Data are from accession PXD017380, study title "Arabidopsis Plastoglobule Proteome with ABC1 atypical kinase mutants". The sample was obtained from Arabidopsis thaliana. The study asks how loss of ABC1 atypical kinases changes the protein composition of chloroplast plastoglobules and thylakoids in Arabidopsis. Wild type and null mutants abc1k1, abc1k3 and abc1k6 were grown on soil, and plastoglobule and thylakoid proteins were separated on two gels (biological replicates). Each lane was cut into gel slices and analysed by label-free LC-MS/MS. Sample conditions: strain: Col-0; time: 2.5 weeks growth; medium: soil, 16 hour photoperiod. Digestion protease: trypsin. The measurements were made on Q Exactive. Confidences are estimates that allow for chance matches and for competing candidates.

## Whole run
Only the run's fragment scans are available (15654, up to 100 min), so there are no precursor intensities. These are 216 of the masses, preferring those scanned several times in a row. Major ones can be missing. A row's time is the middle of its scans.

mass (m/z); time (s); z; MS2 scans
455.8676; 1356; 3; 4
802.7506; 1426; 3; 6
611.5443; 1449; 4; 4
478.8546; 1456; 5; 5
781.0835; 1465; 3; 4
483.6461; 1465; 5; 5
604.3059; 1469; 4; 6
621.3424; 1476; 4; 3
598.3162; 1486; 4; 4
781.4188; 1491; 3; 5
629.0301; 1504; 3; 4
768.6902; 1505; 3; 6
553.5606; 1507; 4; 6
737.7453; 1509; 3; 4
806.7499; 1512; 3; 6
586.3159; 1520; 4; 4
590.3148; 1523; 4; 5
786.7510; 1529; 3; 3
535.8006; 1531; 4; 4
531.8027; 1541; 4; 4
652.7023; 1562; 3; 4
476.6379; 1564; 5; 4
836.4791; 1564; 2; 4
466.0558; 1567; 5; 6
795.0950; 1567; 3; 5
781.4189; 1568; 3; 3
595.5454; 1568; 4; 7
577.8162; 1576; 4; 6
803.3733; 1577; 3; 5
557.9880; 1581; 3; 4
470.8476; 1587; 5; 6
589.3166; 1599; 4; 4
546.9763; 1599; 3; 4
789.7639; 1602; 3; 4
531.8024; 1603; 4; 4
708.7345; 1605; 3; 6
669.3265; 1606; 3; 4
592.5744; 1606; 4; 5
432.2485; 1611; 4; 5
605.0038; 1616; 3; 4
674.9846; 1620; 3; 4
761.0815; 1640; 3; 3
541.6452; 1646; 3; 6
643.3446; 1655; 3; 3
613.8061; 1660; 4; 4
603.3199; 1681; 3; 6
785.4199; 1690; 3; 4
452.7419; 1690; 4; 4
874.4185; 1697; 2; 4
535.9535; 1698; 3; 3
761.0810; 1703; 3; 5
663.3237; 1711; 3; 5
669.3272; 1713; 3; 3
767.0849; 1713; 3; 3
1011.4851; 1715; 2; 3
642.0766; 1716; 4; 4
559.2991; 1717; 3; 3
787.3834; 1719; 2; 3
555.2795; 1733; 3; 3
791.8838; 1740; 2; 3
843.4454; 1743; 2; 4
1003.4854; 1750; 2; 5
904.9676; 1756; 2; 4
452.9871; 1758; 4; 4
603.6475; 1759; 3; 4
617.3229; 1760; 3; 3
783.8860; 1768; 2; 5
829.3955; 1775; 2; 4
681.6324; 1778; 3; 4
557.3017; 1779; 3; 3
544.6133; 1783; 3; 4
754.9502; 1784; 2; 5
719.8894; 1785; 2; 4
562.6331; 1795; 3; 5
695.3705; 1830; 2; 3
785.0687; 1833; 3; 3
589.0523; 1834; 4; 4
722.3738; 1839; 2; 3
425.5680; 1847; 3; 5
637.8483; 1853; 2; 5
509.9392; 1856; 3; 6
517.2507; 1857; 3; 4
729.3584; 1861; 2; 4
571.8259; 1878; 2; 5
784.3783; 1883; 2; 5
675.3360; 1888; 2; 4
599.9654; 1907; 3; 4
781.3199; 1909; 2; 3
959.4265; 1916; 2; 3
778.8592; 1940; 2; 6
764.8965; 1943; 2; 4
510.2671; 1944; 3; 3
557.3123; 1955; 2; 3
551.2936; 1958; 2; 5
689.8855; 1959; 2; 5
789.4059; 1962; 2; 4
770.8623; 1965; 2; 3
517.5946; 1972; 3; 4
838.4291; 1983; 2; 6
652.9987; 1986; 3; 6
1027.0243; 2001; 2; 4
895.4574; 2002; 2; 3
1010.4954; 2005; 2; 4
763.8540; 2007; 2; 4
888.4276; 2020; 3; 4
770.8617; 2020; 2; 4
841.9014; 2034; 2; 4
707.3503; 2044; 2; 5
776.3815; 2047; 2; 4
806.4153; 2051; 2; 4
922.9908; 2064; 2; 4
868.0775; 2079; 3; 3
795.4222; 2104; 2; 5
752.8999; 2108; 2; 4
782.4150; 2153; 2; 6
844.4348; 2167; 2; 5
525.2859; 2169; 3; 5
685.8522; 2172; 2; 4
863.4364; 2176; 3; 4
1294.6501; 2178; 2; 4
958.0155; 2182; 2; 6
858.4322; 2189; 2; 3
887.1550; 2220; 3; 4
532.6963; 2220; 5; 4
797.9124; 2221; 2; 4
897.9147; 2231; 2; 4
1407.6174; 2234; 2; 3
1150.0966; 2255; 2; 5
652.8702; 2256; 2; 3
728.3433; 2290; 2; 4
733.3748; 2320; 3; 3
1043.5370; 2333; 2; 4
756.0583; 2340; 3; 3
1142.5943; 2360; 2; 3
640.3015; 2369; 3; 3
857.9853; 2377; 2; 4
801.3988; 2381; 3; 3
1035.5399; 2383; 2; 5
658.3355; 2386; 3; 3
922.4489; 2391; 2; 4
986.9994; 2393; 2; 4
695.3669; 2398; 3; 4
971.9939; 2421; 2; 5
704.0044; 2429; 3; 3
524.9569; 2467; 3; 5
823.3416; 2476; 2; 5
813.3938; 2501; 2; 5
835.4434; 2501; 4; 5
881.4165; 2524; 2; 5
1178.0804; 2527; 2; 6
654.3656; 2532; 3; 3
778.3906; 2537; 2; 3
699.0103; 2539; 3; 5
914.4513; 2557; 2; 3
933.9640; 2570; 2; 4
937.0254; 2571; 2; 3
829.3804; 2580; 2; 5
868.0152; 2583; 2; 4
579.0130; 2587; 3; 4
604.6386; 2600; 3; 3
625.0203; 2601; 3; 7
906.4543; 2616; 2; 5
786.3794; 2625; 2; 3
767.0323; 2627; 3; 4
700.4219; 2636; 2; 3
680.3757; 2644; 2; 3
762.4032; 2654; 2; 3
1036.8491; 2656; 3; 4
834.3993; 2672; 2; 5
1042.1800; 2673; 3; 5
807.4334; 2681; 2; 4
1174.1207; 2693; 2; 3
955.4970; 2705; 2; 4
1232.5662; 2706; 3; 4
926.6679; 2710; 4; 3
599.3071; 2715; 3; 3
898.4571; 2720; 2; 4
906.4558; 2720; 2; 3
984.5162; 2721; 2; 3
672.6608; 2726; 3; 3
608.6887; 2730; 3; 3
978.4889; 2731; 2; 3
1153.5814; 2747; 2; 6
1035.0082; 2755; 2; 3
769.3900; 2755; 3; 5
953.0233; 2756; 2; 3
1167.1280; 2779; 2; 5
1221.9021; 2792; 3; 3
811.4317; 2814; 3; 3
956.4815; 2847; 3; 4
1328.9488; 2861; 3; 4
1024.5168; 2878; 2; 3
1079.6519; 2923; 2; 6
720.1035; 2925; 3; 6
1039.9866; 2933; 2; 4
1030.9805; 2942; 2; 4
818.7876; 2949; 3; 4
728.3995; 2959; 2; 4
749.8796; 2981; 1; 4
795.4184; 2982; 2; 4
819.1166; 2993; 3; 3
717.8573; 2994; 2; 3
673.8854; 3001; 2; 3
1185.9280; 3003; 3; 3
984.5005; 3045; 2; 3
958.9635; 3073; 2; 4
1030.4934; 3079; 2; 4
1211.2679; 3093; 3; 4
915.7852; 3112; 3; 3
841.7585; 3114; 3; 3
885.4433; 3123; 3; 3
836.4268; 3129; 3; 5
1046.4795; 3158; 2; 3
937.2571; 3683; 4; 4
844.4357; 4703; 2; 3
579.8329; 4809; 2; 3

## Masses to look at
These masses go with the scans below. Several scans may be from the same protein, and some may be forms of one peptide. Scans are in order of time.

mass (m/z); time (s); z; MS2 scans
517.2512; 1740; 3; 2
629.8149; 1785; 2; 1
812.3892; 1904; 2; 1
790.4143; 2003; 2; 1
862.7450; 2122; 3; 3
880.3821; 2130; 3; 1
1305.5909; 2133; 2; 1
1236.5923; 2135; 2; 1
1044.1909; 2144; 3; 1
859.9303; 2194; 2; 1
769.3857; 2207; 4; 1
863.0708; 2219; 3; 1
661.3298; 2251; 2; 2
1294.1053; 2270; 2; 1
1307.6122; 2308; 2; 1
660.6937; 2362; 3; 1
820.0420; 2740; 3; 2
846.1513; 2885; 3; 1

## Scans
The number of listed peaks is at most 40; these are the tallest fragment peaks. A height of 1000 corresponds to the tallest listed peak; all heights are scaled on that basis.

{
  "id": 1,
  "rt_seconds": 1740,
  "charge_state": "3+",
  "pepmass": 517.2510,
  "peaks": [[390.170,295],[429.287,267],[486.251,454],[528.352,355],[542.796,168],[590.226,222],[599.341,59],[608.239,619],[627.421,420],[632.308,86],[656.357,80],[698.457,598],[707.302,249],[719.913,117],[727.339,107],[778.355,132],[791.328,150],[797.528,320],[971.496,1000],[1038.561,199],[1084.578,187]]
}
Ions assigned: y8 at 971.50, y8^2 at 486.25
Plausible peptides:
#1 SNTFEAEHSLWTK - very low
Protein: 1-aminocyclopropane-1-carboxylate synthase 11 (ACS11, Q9S9U6), if the peptide is right

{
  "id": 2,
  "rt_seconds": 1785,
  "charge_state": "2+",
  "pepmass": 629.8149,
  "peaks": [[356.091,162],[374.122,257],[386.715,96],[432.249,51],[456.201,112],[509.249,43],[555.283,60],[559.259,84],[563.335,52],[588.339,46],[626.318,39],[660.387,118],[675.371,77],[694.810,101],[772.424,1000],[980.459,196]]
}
Ions assigned: y4 at 432.25, y6 +GV at 588.34, y7 +S at 675.37, y8 +P at 772.42, y8^2 at 386.72, b3 +EDE at 374.12, int. PSGVDV at 555.28
Plausible peptides:
#1 EDEIPSGVDVAK - high
Protein: Plastocyanin major isoform, chloroplastic (DRT112, P42699)

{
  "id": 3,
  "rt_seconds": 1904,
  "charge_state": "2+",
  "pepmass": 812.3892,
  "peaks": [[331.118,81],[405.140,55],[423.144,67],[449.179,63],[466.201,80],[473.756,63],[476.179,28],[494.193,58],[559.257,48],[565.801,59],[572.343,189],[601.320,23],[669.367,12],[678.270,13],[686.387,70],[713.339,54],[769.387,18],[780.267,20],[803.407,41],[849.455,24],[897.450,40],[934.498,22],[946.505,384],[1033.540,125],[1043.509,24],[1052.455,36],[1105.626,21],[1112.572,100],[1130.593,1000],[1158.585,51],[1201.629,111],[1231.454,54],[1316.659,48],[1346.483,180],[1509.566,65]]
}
Ions assigned: y5 at 572.34, y6 +N at 686.39, y7 +Y at 849.46, y8 +P at 946.51, y8^2 at 473.76, y9 +S at 1033.54, y10 +P at 1130.59, y10^2 at 565.80, y11 +A at 1201.63, y11^2 at 601.32, y12 +D at 1316.66, b5 at 494.19, y6-NH3 at 669.37, y10-H2O at 1112.57, b4-H2O at 405.14, b5-H2O at 476.18, int. PSPYN at 559.26
Plausible peptides:
#1 YGSDAPSPYNPLQSK - very high
Protein: Photosystem I reaction center subunit VI-1, chloroplastic (PSAH1, Q9SUI7) (or a close relative)

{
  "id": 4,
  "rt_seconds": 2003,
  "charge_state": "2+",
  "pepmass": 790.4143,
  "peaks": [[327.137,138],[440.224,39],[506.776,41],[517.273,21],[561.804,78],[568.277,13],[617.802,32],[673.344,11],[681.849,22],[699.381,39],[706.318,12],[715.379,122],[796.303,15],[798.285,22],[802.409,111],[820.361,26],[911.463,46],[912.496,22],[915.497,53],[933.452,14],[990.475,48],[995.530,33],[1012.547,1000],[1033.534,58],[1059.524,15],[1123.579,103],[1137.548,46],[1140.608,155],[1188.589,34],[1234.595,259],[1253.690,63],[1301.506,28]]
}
Ions assigned: none made
Plausible peptides: no peptide assigned

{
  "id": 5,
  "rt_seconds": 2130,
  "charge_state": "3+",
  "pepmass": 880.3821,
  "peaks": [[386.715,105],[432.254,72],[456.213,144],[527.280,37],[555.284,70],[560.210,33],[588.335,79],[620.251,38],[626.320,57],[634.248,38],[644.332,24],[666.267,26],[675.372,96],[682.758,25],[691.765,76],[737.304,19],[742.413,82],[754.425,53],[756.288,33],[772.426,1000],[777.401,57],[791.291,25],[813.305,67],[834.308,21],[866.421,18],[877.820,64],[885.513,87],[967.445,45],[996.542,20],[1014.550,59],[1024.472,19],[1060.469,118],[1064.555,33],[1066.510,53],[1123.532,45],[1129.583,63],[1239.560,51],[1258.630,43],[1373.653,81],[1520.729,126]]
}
Ions assigned: none made
Plausible peptides: not identified

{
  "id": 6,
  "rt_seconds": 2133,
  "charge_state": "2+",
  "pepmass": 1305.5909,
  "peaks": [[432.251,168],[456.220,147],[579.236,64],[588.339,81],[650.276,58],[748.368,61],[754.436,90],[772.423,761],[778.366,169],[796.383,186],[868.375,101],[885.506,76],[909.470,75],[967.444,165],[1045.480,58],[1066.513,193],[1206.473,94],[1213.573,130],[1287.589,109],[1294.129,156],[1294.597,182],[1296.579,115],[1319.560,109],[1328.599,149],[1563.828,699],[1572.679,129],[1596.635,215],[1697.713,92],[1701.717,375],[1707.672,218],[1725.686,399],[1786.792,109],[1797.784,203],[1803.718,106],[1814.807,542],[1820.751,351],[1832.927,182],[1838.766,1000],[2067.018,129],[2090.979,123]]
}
Ions assigned: y4 at 432.25, y6 +GV at 588.34, y8 +PS at 772.42, y9 +I at 885.51, y19 at 2090.98, b8 at 868.38, b9 +V at 967.44, b10 +V at 1066.51, b11 +F at 1213.57, b14 +D[Cation:Al]ED at 1596.64, b15 +E at 1725.69, b16 +I at 1838.77, b15-H2O at 1707.67, b16-H2O at 1820.75, precursor-H2O^2 at 1296.58
Plausible peptides:
#1 NNAGYPHNVVFDEDEIPSGVDVAK with an aluminium ion in place of three protons (+23.958 Da); the site is not settled - low
Protein: Plastocyanin major isoform, chloroplastic (DRT112, P42699), if the peptide is right

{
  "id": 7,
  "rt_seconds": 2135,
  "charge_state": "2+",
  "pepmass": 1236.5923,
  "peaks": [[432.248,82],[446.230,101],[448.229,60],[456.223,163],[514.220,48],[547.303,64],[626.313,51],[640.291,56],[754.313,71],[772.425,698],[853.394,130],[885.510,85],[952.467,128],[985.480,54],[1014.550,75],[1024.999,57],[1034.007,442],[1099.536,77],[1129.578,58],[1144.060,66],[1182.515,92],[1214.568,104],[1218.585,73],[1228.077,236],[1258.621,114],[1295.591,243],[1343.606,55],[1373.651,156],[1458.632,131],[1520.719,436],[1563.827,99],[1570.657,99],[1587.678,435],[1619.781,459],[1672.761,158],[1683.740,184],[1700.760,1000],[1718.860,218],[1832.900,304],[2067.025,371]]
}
Against scan 2, this peptide measures about 1213.55 Da heavier. Shared peaks include scan 2's y4 and y8. Moved by the same mass: that scan's b3 to 1587.68 (b14 here).
Ions assigned: y4 at 432.25, y8 at 772.43, y9 +I at 885.51, y10 +E at 1014.55, y11 +D at 1129.58, y12 +E at 1258.62, y13 +D at 1373.65, y14 +F at 1520.72, y15 +V at 1619.78, y16 +V at 1718.86, y17 +N at 1832.90, y18^2 +H at 985.48, y19 +P at 2067.03, y19^2 at 1034.01, y21^2 +GY at 1144.06, b6 at 640.29, b8 +NV at 853.39, b9 +V at 952.47, b10 +F at 1099.54, b11 +D at 1214.57, b12 +E at 1343.61, b13 +D at 1458.63, b14 +E at 1587.68, b15 +I at 1700.76, y19-H2O^2 at 1025.00, b14-NH3 at 1570.66, b15-NH3 at 1683.74, a15 at 1672.76, precursor-NH3^2 at 1228.08, int. PHNV at 448.23, int. PHNVV at 547.30
Plausible peptides:
#1 NAGYPHNVVFDEDEIPSGVDVAK - very high
Protein: Plastocyanin major isoform, chloroplastic (DRT112, P42699)

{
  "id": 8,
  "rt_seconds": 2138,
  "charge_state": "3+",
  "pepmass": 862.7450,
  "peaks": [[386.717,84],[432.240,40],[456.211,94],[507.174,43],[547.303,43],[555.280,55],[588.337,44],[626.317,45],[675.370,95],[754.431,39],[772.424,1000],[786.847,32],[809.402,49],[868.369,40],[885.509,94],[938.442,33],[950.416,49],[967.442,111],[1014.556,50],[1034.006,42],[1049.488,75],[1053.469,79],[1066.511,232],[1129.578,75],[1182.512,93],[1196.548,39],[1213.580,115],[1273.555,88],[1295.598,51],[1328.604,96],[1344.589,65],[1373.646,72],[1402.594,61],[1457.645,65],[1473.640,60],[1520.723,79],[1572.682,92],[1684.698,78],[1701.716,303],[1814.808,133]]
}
Relative to scan 7, this peptide measures about 114.04 Da heavier. Recurring here: that scan's y4, y8, y9, y10, y11, y13, y14 and y19^2. Moved by the same mass: scan 7's b8 to 967.44 (b9 here), b9 to 1066.51 (b10 here), b10 to 1213.58 (b11 here), b11 to 1328.60 (b12 here), b12 to 1457.65 (b13 here).
Ions assigned: y4 at 432.24, y6 +GV at 588.34, y7 +S at 675.37, y8 +P at 772.42, y8^2 at 386.72, y9 +I at 885.51, y10 +E at 1014.56, y11 +D at 1129.58, y13 +DE at 1373.65, y14 +F at 1520.72, y19^2 at 1034.01, b8 at 868.37, b9 +V at 967.44, b10 +V at 1066.51, b11 +F at 1213.58, b12 +D at 1328.60, b13 +E at 1457.65, b14 +D at 1572.68, b14^2 at 786.85, b15 +E at 1701.72, b16 +I at 1814.81, b9-NH3 at 950.42, b10-NH3 at 1049.49, b11-NH3 at 1196.55, b15-NH3 at 1684.70, int. PSGVD at 456.21, int. FDED at 507.17, int. PHNVV at 547.30, int. PSGVDV at 555.28
Plausible peptides:
#1 NNAGYPHNVVFDEDEIPSGVDVAK - very high
Protein: Plastocyanin major isoform, chloroplastic (DRT112, P42699)

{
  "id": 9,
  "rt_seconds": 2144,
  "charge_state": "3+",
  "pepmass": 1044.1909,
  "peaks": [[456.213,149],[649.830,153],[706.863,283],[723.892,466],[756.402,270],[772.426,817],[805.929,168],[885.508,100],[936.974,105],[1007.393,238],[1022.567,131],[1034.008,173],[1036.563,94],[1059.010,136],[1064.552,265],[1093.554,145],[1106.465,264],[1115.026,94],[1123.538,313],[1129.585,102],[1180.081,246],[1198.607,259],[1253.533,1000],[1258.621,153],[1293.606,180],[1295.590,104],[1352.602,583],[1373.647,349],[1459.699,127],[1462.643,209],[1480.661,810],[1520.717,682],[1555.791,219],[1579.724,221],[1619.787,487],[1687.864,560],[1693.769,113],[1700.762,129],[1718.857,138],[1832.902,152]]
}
Ions assigned: y8 at 772.43, y9 +I at 885.51, y11 +DE at 1129.59, y12 +E at 1258.62, y13 +D at 1373.65, y14 +F at 1520.72, y15 +V at 1619.79, y16 +V at 1718.86, y17 +N at 1832.90, y19^2 +PH at 1034.01, y24^2 at 1293.61, y26^2 +FK[Carbamidomethyl] at 1459.70, b9 at 1064.55, b11^2 +PH at 649.83, b12^2 +N at 706.86, b13^2 +V at 756.40, b14^2 +V at 805.93, b16^2 +FD at 936.97, b18^2 +ED at 1059.01, b19^2 +E at 1123.54, b20^2 +I at 1180.08, b19-NH3^2 at 1115.03, a9 at 1036.56, int. PSGVD at 456.21
Plausible peptides:
#1 IVFK[Carbamidomethyl]NNAGYPHNVVFDEDEIPSGVDVAK - very low
Protein: Plastocyanin major isoform, chloroplastic (DRT112, P42699), if the peptide is right

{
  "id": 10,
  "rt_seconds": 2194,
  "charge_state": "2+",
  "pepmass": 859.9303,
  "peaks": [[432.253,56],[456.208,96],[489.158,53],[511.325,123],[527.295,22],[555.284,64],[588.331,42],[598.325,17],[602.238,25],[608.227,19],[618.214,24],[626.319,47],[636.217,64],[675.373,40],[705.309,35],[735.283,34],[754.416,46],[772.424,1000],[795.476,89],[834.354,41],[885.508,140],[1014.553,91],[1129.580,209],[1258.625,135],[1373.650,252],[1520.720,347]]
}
Compared with scan 2, the neutral mass is about 460.23 Da heavier. Recurring here: that scan's y7 and y8. Shifted by that mass: scan 2's b3 to 834.35 (b7 here).
Ions assigned: y7 at 675.37, y8 +P at 772.42, y9 +I at 885.51, y10 +E at 1014.55, y11 +D at 1129.58, y12 +E at 1258.63, y13 +D at 1373.65, y14 +F at 1520.72, b6 at 705.31, b7 +E at 834.35, y8-H2O at 754.42, int. PSGVDV at 555.28
Plausible peptides:
#1 VVFDEDEIPSGVDVAK - very high
Protein: Plastocyanin major isoform, chloroplastic (DRT112, P42699)

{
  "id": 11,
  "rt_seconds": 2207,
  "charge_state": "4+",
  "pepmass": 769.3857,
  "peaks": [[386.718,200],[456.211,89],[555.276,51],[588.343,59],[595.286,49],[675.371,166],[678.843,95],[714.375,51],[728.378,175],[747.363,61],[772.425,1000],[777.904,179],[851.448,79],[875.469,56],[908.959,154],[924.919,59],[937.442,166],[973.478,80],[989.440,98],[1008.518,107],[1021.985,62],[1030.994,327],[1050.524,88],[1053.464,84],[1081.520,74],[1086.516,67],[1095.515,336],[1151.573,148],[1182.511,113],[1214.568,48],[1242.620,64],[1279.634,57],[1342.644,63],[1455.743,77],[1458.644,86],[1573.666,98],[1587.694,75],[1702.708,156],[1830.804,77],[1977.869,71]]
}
Ions assigned: y6 at 588.34, y7 +S at 675.37, y8 +P at 772.43, y8^2 at 386.72, b9 at 1008.52, b11 +PH at 1242.62, b12^2 +N at 678.84, b13 +V at 1455.74, b13^2 at 728.38, b14^2 +V at 777.90, b15^2 +F at 851.45, b16^2 +D at 908.96, b17^2 +E at 973.48, b18^2 +D at 1030.99, b19^2 +E at 1095.52, b18-H2O^2 at 1021.99, b19-H2O^2 at 1086.52, int. PSGVD at 456.21, int. PSGVDV at 555.28
Plausible peptides:
#1 IVFKN[Deamidated]NAGYPHNVVFDEDEIPSGVDVAK - low
#2 IVFKNN[Deamidated]AGYPHNVVFDEDEIPSGVDVAK - low
Protein: Plastocyanin major isoform, chloroplastic (DRT112, P42699)

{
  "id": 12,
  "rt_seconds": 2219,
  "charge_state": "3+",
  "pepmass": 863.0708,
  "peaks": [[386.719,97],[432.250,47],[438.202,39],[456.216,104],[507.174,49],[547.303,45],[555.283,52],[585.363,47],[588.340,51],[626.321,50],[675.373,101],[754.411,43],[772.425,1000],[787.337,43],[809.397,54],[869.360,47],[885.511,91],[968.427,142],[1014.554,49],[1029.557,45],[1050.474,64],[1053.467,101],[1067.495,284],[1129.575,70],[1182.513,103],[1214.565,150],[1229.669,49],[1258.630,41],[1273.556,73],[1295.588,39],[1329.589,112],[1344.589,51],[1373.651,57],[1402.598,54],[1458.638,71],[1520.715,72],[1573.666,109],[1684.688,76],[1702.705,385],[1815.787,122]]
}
Against scan 8, this peptide measures about 0.98 Da heavier. Recurring here: that scan's y7, y8, y8^2, y9, y10, y11, y13 and y14. Shifted by that mass: scan 8's b8 to 869.36, b9 to 968.43, b10 to 1067.50, b11 to 1214.57, b12 to 1329.59.
Ions assigned: y4 at 432.25, y6 +GV at 588.34, y7 +S at 675.37, y8 +P at 772.43, y8^2 at 386.72, y9 +I at 885.51, y10 +E at 1014.55, y11 +D at 1129.58, y12 +E at 1258.63, y13 +D at 1373.65, y14 +F at 1520.72, b8 at 869.36, b9 +V at 968.43, b10 +V at 1067.50, b11 +F at 1214.57, b12 +D at 1329.59, b13 +E at 1458.64, b14 +D at 1573.67, b14^2 at 787.34, b15 +E at 1702.71, b16 +I at 1815.79, y8-H2O at 754.41, b10-NH3 at 1050.47, b15-H2O at 1684.69, int. FDED at 507.17, int. PHNVV at 547.30, int. PSGVDV at 555.28
Plausible peptides:
#1 N[Deamidated]NAGYPHNVVFDEDEIPSGVDVAK - low
#2 NN[Deamidated]AGYPHNVVFDEDEIPSGVDVAK - very low
#3 NNAGYPHN[Deamidated]VVFDEDEIPSGVDVAK - very low
Protein: Plastocyanin major isoform, chloroplastic (DRT112, P42699)

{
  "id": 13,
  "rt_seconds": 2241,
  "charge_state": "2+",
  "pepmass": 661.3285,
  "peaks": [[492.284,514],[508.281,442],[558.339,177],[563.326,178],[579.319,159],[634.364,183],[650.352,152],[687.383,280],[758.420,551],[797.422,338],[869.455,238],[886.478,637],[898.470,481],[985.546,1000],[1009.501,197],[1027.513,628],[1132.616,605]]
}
Ions assigned: y4 at 508.28, y5 +A at 579.32, y6 +A at 650.35, y7 +F at 797.42, y8 +T at 898.47, y9 +E at 1027.51, y9-H2O at 1009.50
Plausible peptides:
#1 FFETFAAP[Oxidation]FTK - moderate
Protein: Photosystem I reaction center subunit VI-1, chloroplastic (PSAH1, Q9SUI7) (or a close relative), if the peptide is right

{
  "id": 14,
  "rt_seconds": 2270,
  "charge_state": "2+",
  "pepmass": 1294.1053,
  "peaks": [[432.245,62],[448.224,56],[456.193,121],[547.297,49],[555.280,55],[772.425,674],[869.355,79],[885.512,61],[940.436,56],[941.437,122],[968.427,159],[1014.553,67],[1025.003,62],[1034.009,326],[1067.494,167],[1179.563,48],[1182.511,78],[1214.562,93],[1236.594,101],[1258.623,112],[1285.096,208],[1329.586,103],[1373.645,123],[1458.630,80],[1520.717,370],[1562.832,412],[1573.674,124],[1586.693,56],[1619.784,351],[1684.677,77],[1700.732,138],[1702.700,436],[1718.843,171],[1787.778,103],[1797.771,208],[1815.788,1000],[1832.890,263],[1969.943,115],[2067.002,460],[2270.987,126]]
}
Compared with scan 8, this peptide measures about 0.98 Da heavier. Shared peaks include scan 8's y4, y8, y9, y10, y13, y14 and y19^2. Moved by the same mass: scan 8's b8 to 869.36, b9 to 968.43, b10 to 1067.49, b11 to 1214.56, b12 to 1329.59.
Ions assigned: y4 at 432.25, y8 at 772.43, y9 +I at 885.51, y10 +E at 1014.55, y12 +ED at 1258.62, y13 +D at 1373.65, y14 +F at 1520.72, y15 +V at 1619.78, y16 +V at 1718.84, y17 +N at 1832.89, y18 +H at 1969.94, y19 +P at 2067.00, y19^2 at 1034.01, y22^2 +AGY at 1179.56, y23^2 +N at 1236.59, b8 at 869.36, b9 +V at 968.43, b10 +V at 1067.49, b11 +F at 1214.56, b12 +D at 1329.59, b13 +E at 1458.63, b14 +D at 1573.67, b15 +E at 1702.70, b16 +I at 1815.79, b21 at 2270.99, y19-H2O^2 at 1025.00, b15-H2O at 1684.68, b16-H2O at 1797.77, precursor-H2O^2 at 1285.10, int. PHNVV at 547.30, int. PSGVDV at 555.28
Plausible peptides:
#1 N[Deamidated]NAGYPHNVVFDEDEIPSGVDVAK - high
#2 NN[Deamidated]AGYPHNVVFDEDEIPSGVDVAK - very low
Protein: Plastocyanin major isoform, chloroplastic (DRT112, P42699)

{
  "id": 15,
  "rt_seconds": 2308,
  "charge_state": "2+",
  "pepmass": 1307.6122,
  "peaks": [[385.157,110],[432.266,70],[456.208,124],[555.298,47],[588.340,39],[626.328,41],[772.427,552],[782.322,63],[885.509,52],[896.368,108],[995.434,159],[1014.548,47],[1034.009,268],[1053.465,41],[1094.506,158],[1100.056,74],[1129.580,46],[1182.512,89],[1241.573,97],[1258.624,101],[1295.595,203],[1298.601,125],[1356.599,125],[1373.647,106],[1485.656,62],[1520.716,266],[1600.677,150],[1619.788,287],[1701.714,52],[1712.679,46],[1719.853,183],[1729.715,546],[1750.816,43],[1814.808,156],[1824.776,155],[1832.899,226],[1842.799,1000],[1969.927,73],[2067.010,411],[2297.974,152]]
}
Compared with scan 8, the neutral mass is about 28.00 Da heavier. Shared peaks include that scan's y6, y8, y9, y10, y11, y13, y14 and y19^2. Moved by the same mass: scan 8's b8 to 896.37, b9 to 995.43, b10 to 1094.51, b11 to 1241.57, b12 to 1356.60.
Ions assigned: y6 at 588.34, y8 +PS at 772.43, y9 +I at 885.51, y10 +E at 1014.55, y11 +D at 1129.58, y12 +E at 1258.62, y13 +D at 1373.65, y14 +F at 1520.72, y15 +V at 1619.79, y17 +NV at 1832.90, y19 +PH at 2067.01, y19^2 at 1034.01, b7 at 782.32, b8 +N at 896.37, b9 +V at 995.43, b10 +V at 1094.51, b11 +F at 1241.57, b12 +D at 1356.60, b13 +E at 1485.66, b14 +D at 1600.68, b15 +E at 1729.72, b16 +I at 1842.80, b15-NH3 at 1712.68, b16-H2O at 1824.78, a15 at 1701.71, a16 at 1814.81, precursor-H2O^2 at 1298.60, int. PSGVD at 456.21
Plausible peptides:
#1 [Formyl]-NNAGYPHNVVFDEDEIPSGVDVAK - low
Protein: Plastocyanin major isoform, chloroplastic (DRT112, P42699), if the peptide is right

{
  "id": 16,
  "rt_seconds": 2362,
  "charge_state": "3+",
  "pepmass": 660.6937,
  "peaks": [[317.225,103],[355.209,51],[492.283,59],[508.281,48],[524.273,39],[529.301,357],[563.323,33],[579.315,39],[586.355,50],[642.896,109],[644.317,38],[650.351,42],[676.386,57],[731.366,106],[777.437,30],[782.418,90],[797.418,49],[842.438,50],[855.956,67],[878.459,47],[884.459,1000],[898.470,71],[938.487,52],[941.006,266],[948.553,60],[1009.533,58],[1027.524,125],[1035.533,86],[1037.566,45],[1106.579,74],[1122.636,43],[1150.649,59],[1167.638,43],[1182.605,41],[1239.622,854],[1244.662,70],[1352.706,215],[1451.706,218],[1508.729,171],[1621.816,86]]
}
Ions assigned: y3 +GIK at 317.23, y5 +PD at 529.30, y7 +SD at 731.37, y12 at 1244.66, y14^2 +YR at 782.42, y15^2 +F at 855.96, y16^2 +G at 884.46, y17^2 +L at 941.01, b10 at 1150.65
Plausible peptides:
#1 VLGFYRPLGFVSDPDGIK - very high
Protein: GCN5-related N-acetyltransferase 1, chloroplastic (SNAT2, Q9C666)

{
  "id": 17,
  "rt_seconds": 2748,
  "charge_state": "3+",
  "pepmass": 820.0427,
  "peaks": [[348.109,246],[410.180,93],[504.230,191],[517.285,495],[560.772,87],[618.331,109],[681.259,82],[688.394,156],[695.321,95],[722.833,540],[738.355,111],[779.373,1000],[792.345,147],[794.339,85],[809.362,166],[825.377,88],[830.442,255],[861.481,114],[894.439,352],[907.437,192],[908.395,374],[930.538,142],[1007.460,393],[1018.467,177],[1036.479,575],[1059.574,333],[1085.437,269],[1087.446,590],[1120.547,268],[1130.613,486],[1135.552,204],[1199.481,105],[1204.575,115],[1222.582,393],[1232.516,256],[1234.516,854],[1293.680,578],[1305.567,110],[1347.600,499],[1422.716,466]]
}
Ions assigned: y4 at 517.29, y5 +T at 618.33, y7 +W[Dioxidation]A at 907.44, y8 +E at 1036.48, y9 +V at 1135.55, y10 +S at 1222.58, y14^2 at 825.38, b5 at 695.32, b6 +N at 809.36, y8-H2O at 1018.47, y10-H2O at 1204.58, b6-NH3 at 792.35, b11-H2O at 1305.57
Plausible peptides:
#1 WVDFFNPDSQSVEW[Dioxidation]ATPWSK - low
Protein: Chlorophyll a-b binding protein, chloroplastic (AN1_LOCUS1714, A0A654EA44), if the peptide is right

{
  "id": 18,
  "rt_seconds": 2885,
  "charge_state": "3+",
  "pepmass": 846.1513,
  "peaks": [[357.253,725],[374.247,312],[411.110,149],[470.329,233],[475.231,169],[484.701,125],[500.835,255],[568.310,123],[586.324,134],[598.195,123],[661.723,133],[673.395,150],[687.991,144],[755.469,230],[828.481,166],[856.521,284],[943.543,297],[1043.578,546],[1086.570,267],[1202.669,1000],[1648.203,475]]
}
Ions assigned: y3 +PIK at 357.25, y4 +L at 470.33, y7 +GEV at 755.47, y8 +T at 856.52, y9 +S at 943.54, y12 +SAT at 1202.67, b3 +FLI at 374.25
Plausible peptides:
#1 FLILGGGSLLTYVSATSTGEVLPIK - high
Protein: Photosystem I reaction center subunit VI-1, chloroplastic (PSAH1, Q9SUI7)

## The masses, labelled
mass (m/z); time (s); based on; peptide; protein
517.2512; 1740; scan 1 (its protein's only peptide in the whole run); SNTFEAEHSLWTK (only a guess); ACS11, if the peptide is right (rests on one peptide)
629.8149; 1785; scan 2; EDEIPSGVDVAK; DRT112
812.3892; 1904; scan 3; YGSDAPSPYNPLQSK; PSAH1 (or a close relative)
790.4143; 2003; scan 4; unknown; -
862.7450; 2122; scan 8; NNAGYPHNVVFDEDEIPSGVDVAK; DRT112
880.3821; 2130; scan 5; unknown; -
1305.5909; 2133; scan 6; NNAGYPHNVVFDEDEIPSGVDVAK, carrying an aluminium ion in place of three protons (+23.958 Da) at an undetermined site (only a guess); DRT112, if the peptide is right
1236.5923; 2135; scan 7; NAGYPHNVVFDEDEIPSGVDVAK; DRT112
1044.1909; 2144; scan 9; IVFK[Carbamidomethyl]NNAGYPHNVVFDEDEIPSGVDVAK (only a guess); DRT112, if the peptide is right
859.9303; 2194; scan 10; VVFDEDEIPSGVDVAK; DRT112
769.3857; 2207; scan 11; IVFKN[Deamidated]NAGYPHNVVFDEDEIPSGVDVAK (site uncertain); DRT112
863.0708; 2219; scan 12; N[Deamidated]NAGYPHNVVFDEDEIPSGVDVAK (site uncertain); DRT112
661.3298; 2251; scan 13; FFETFAAP[Oxidation]FTK (uncertain); PSAH1 (or a close relative), if the peptide is right
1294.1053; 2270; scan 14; N[Deamidated]NAGYPHNVVFDEDEIPSGVDVAK (site uncertain); DRT112
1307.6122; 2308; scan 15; [Formyl]-NNAGYPHNVVFDEDEIPSGVDVAK (uncertain); DRT112, if the peptide is right
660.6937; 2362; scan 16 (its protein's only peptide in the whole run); VLGFYRPLGFVSDPDGIK; SNAT2 (rests on one peptide)
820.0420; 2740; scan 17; WVDFFNPDSQSVEW[Dioxidation]ATPWSK (only a guess); Chlorophyll a-b binding protein, chloroplastic (A0A654EA44), if the peptide is right
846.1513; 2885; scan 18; FLILGGGSLLTYVSATSTGEVLPIK; PSAH1

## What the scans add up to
- Scans 2, 7, 8, 10, 11, 12 and 14: 5 peptides of Plastocyanin major isoform, chloroplastic (DRT112, P42699). These scans cover residues 95-122 of its 167 residues. Scans 6, 9 and 15 may belong here too.
- Scans 3 and 18: 2 peptides of Photosystem I reaction center subunit VI-1, chloroplastic (PSAH1, Q9SUI7). These scans cover residues 74-88 and 106-130 of its 145 residues. 1 of the peptides could also come from a close relative. Scan 13 may belong here too.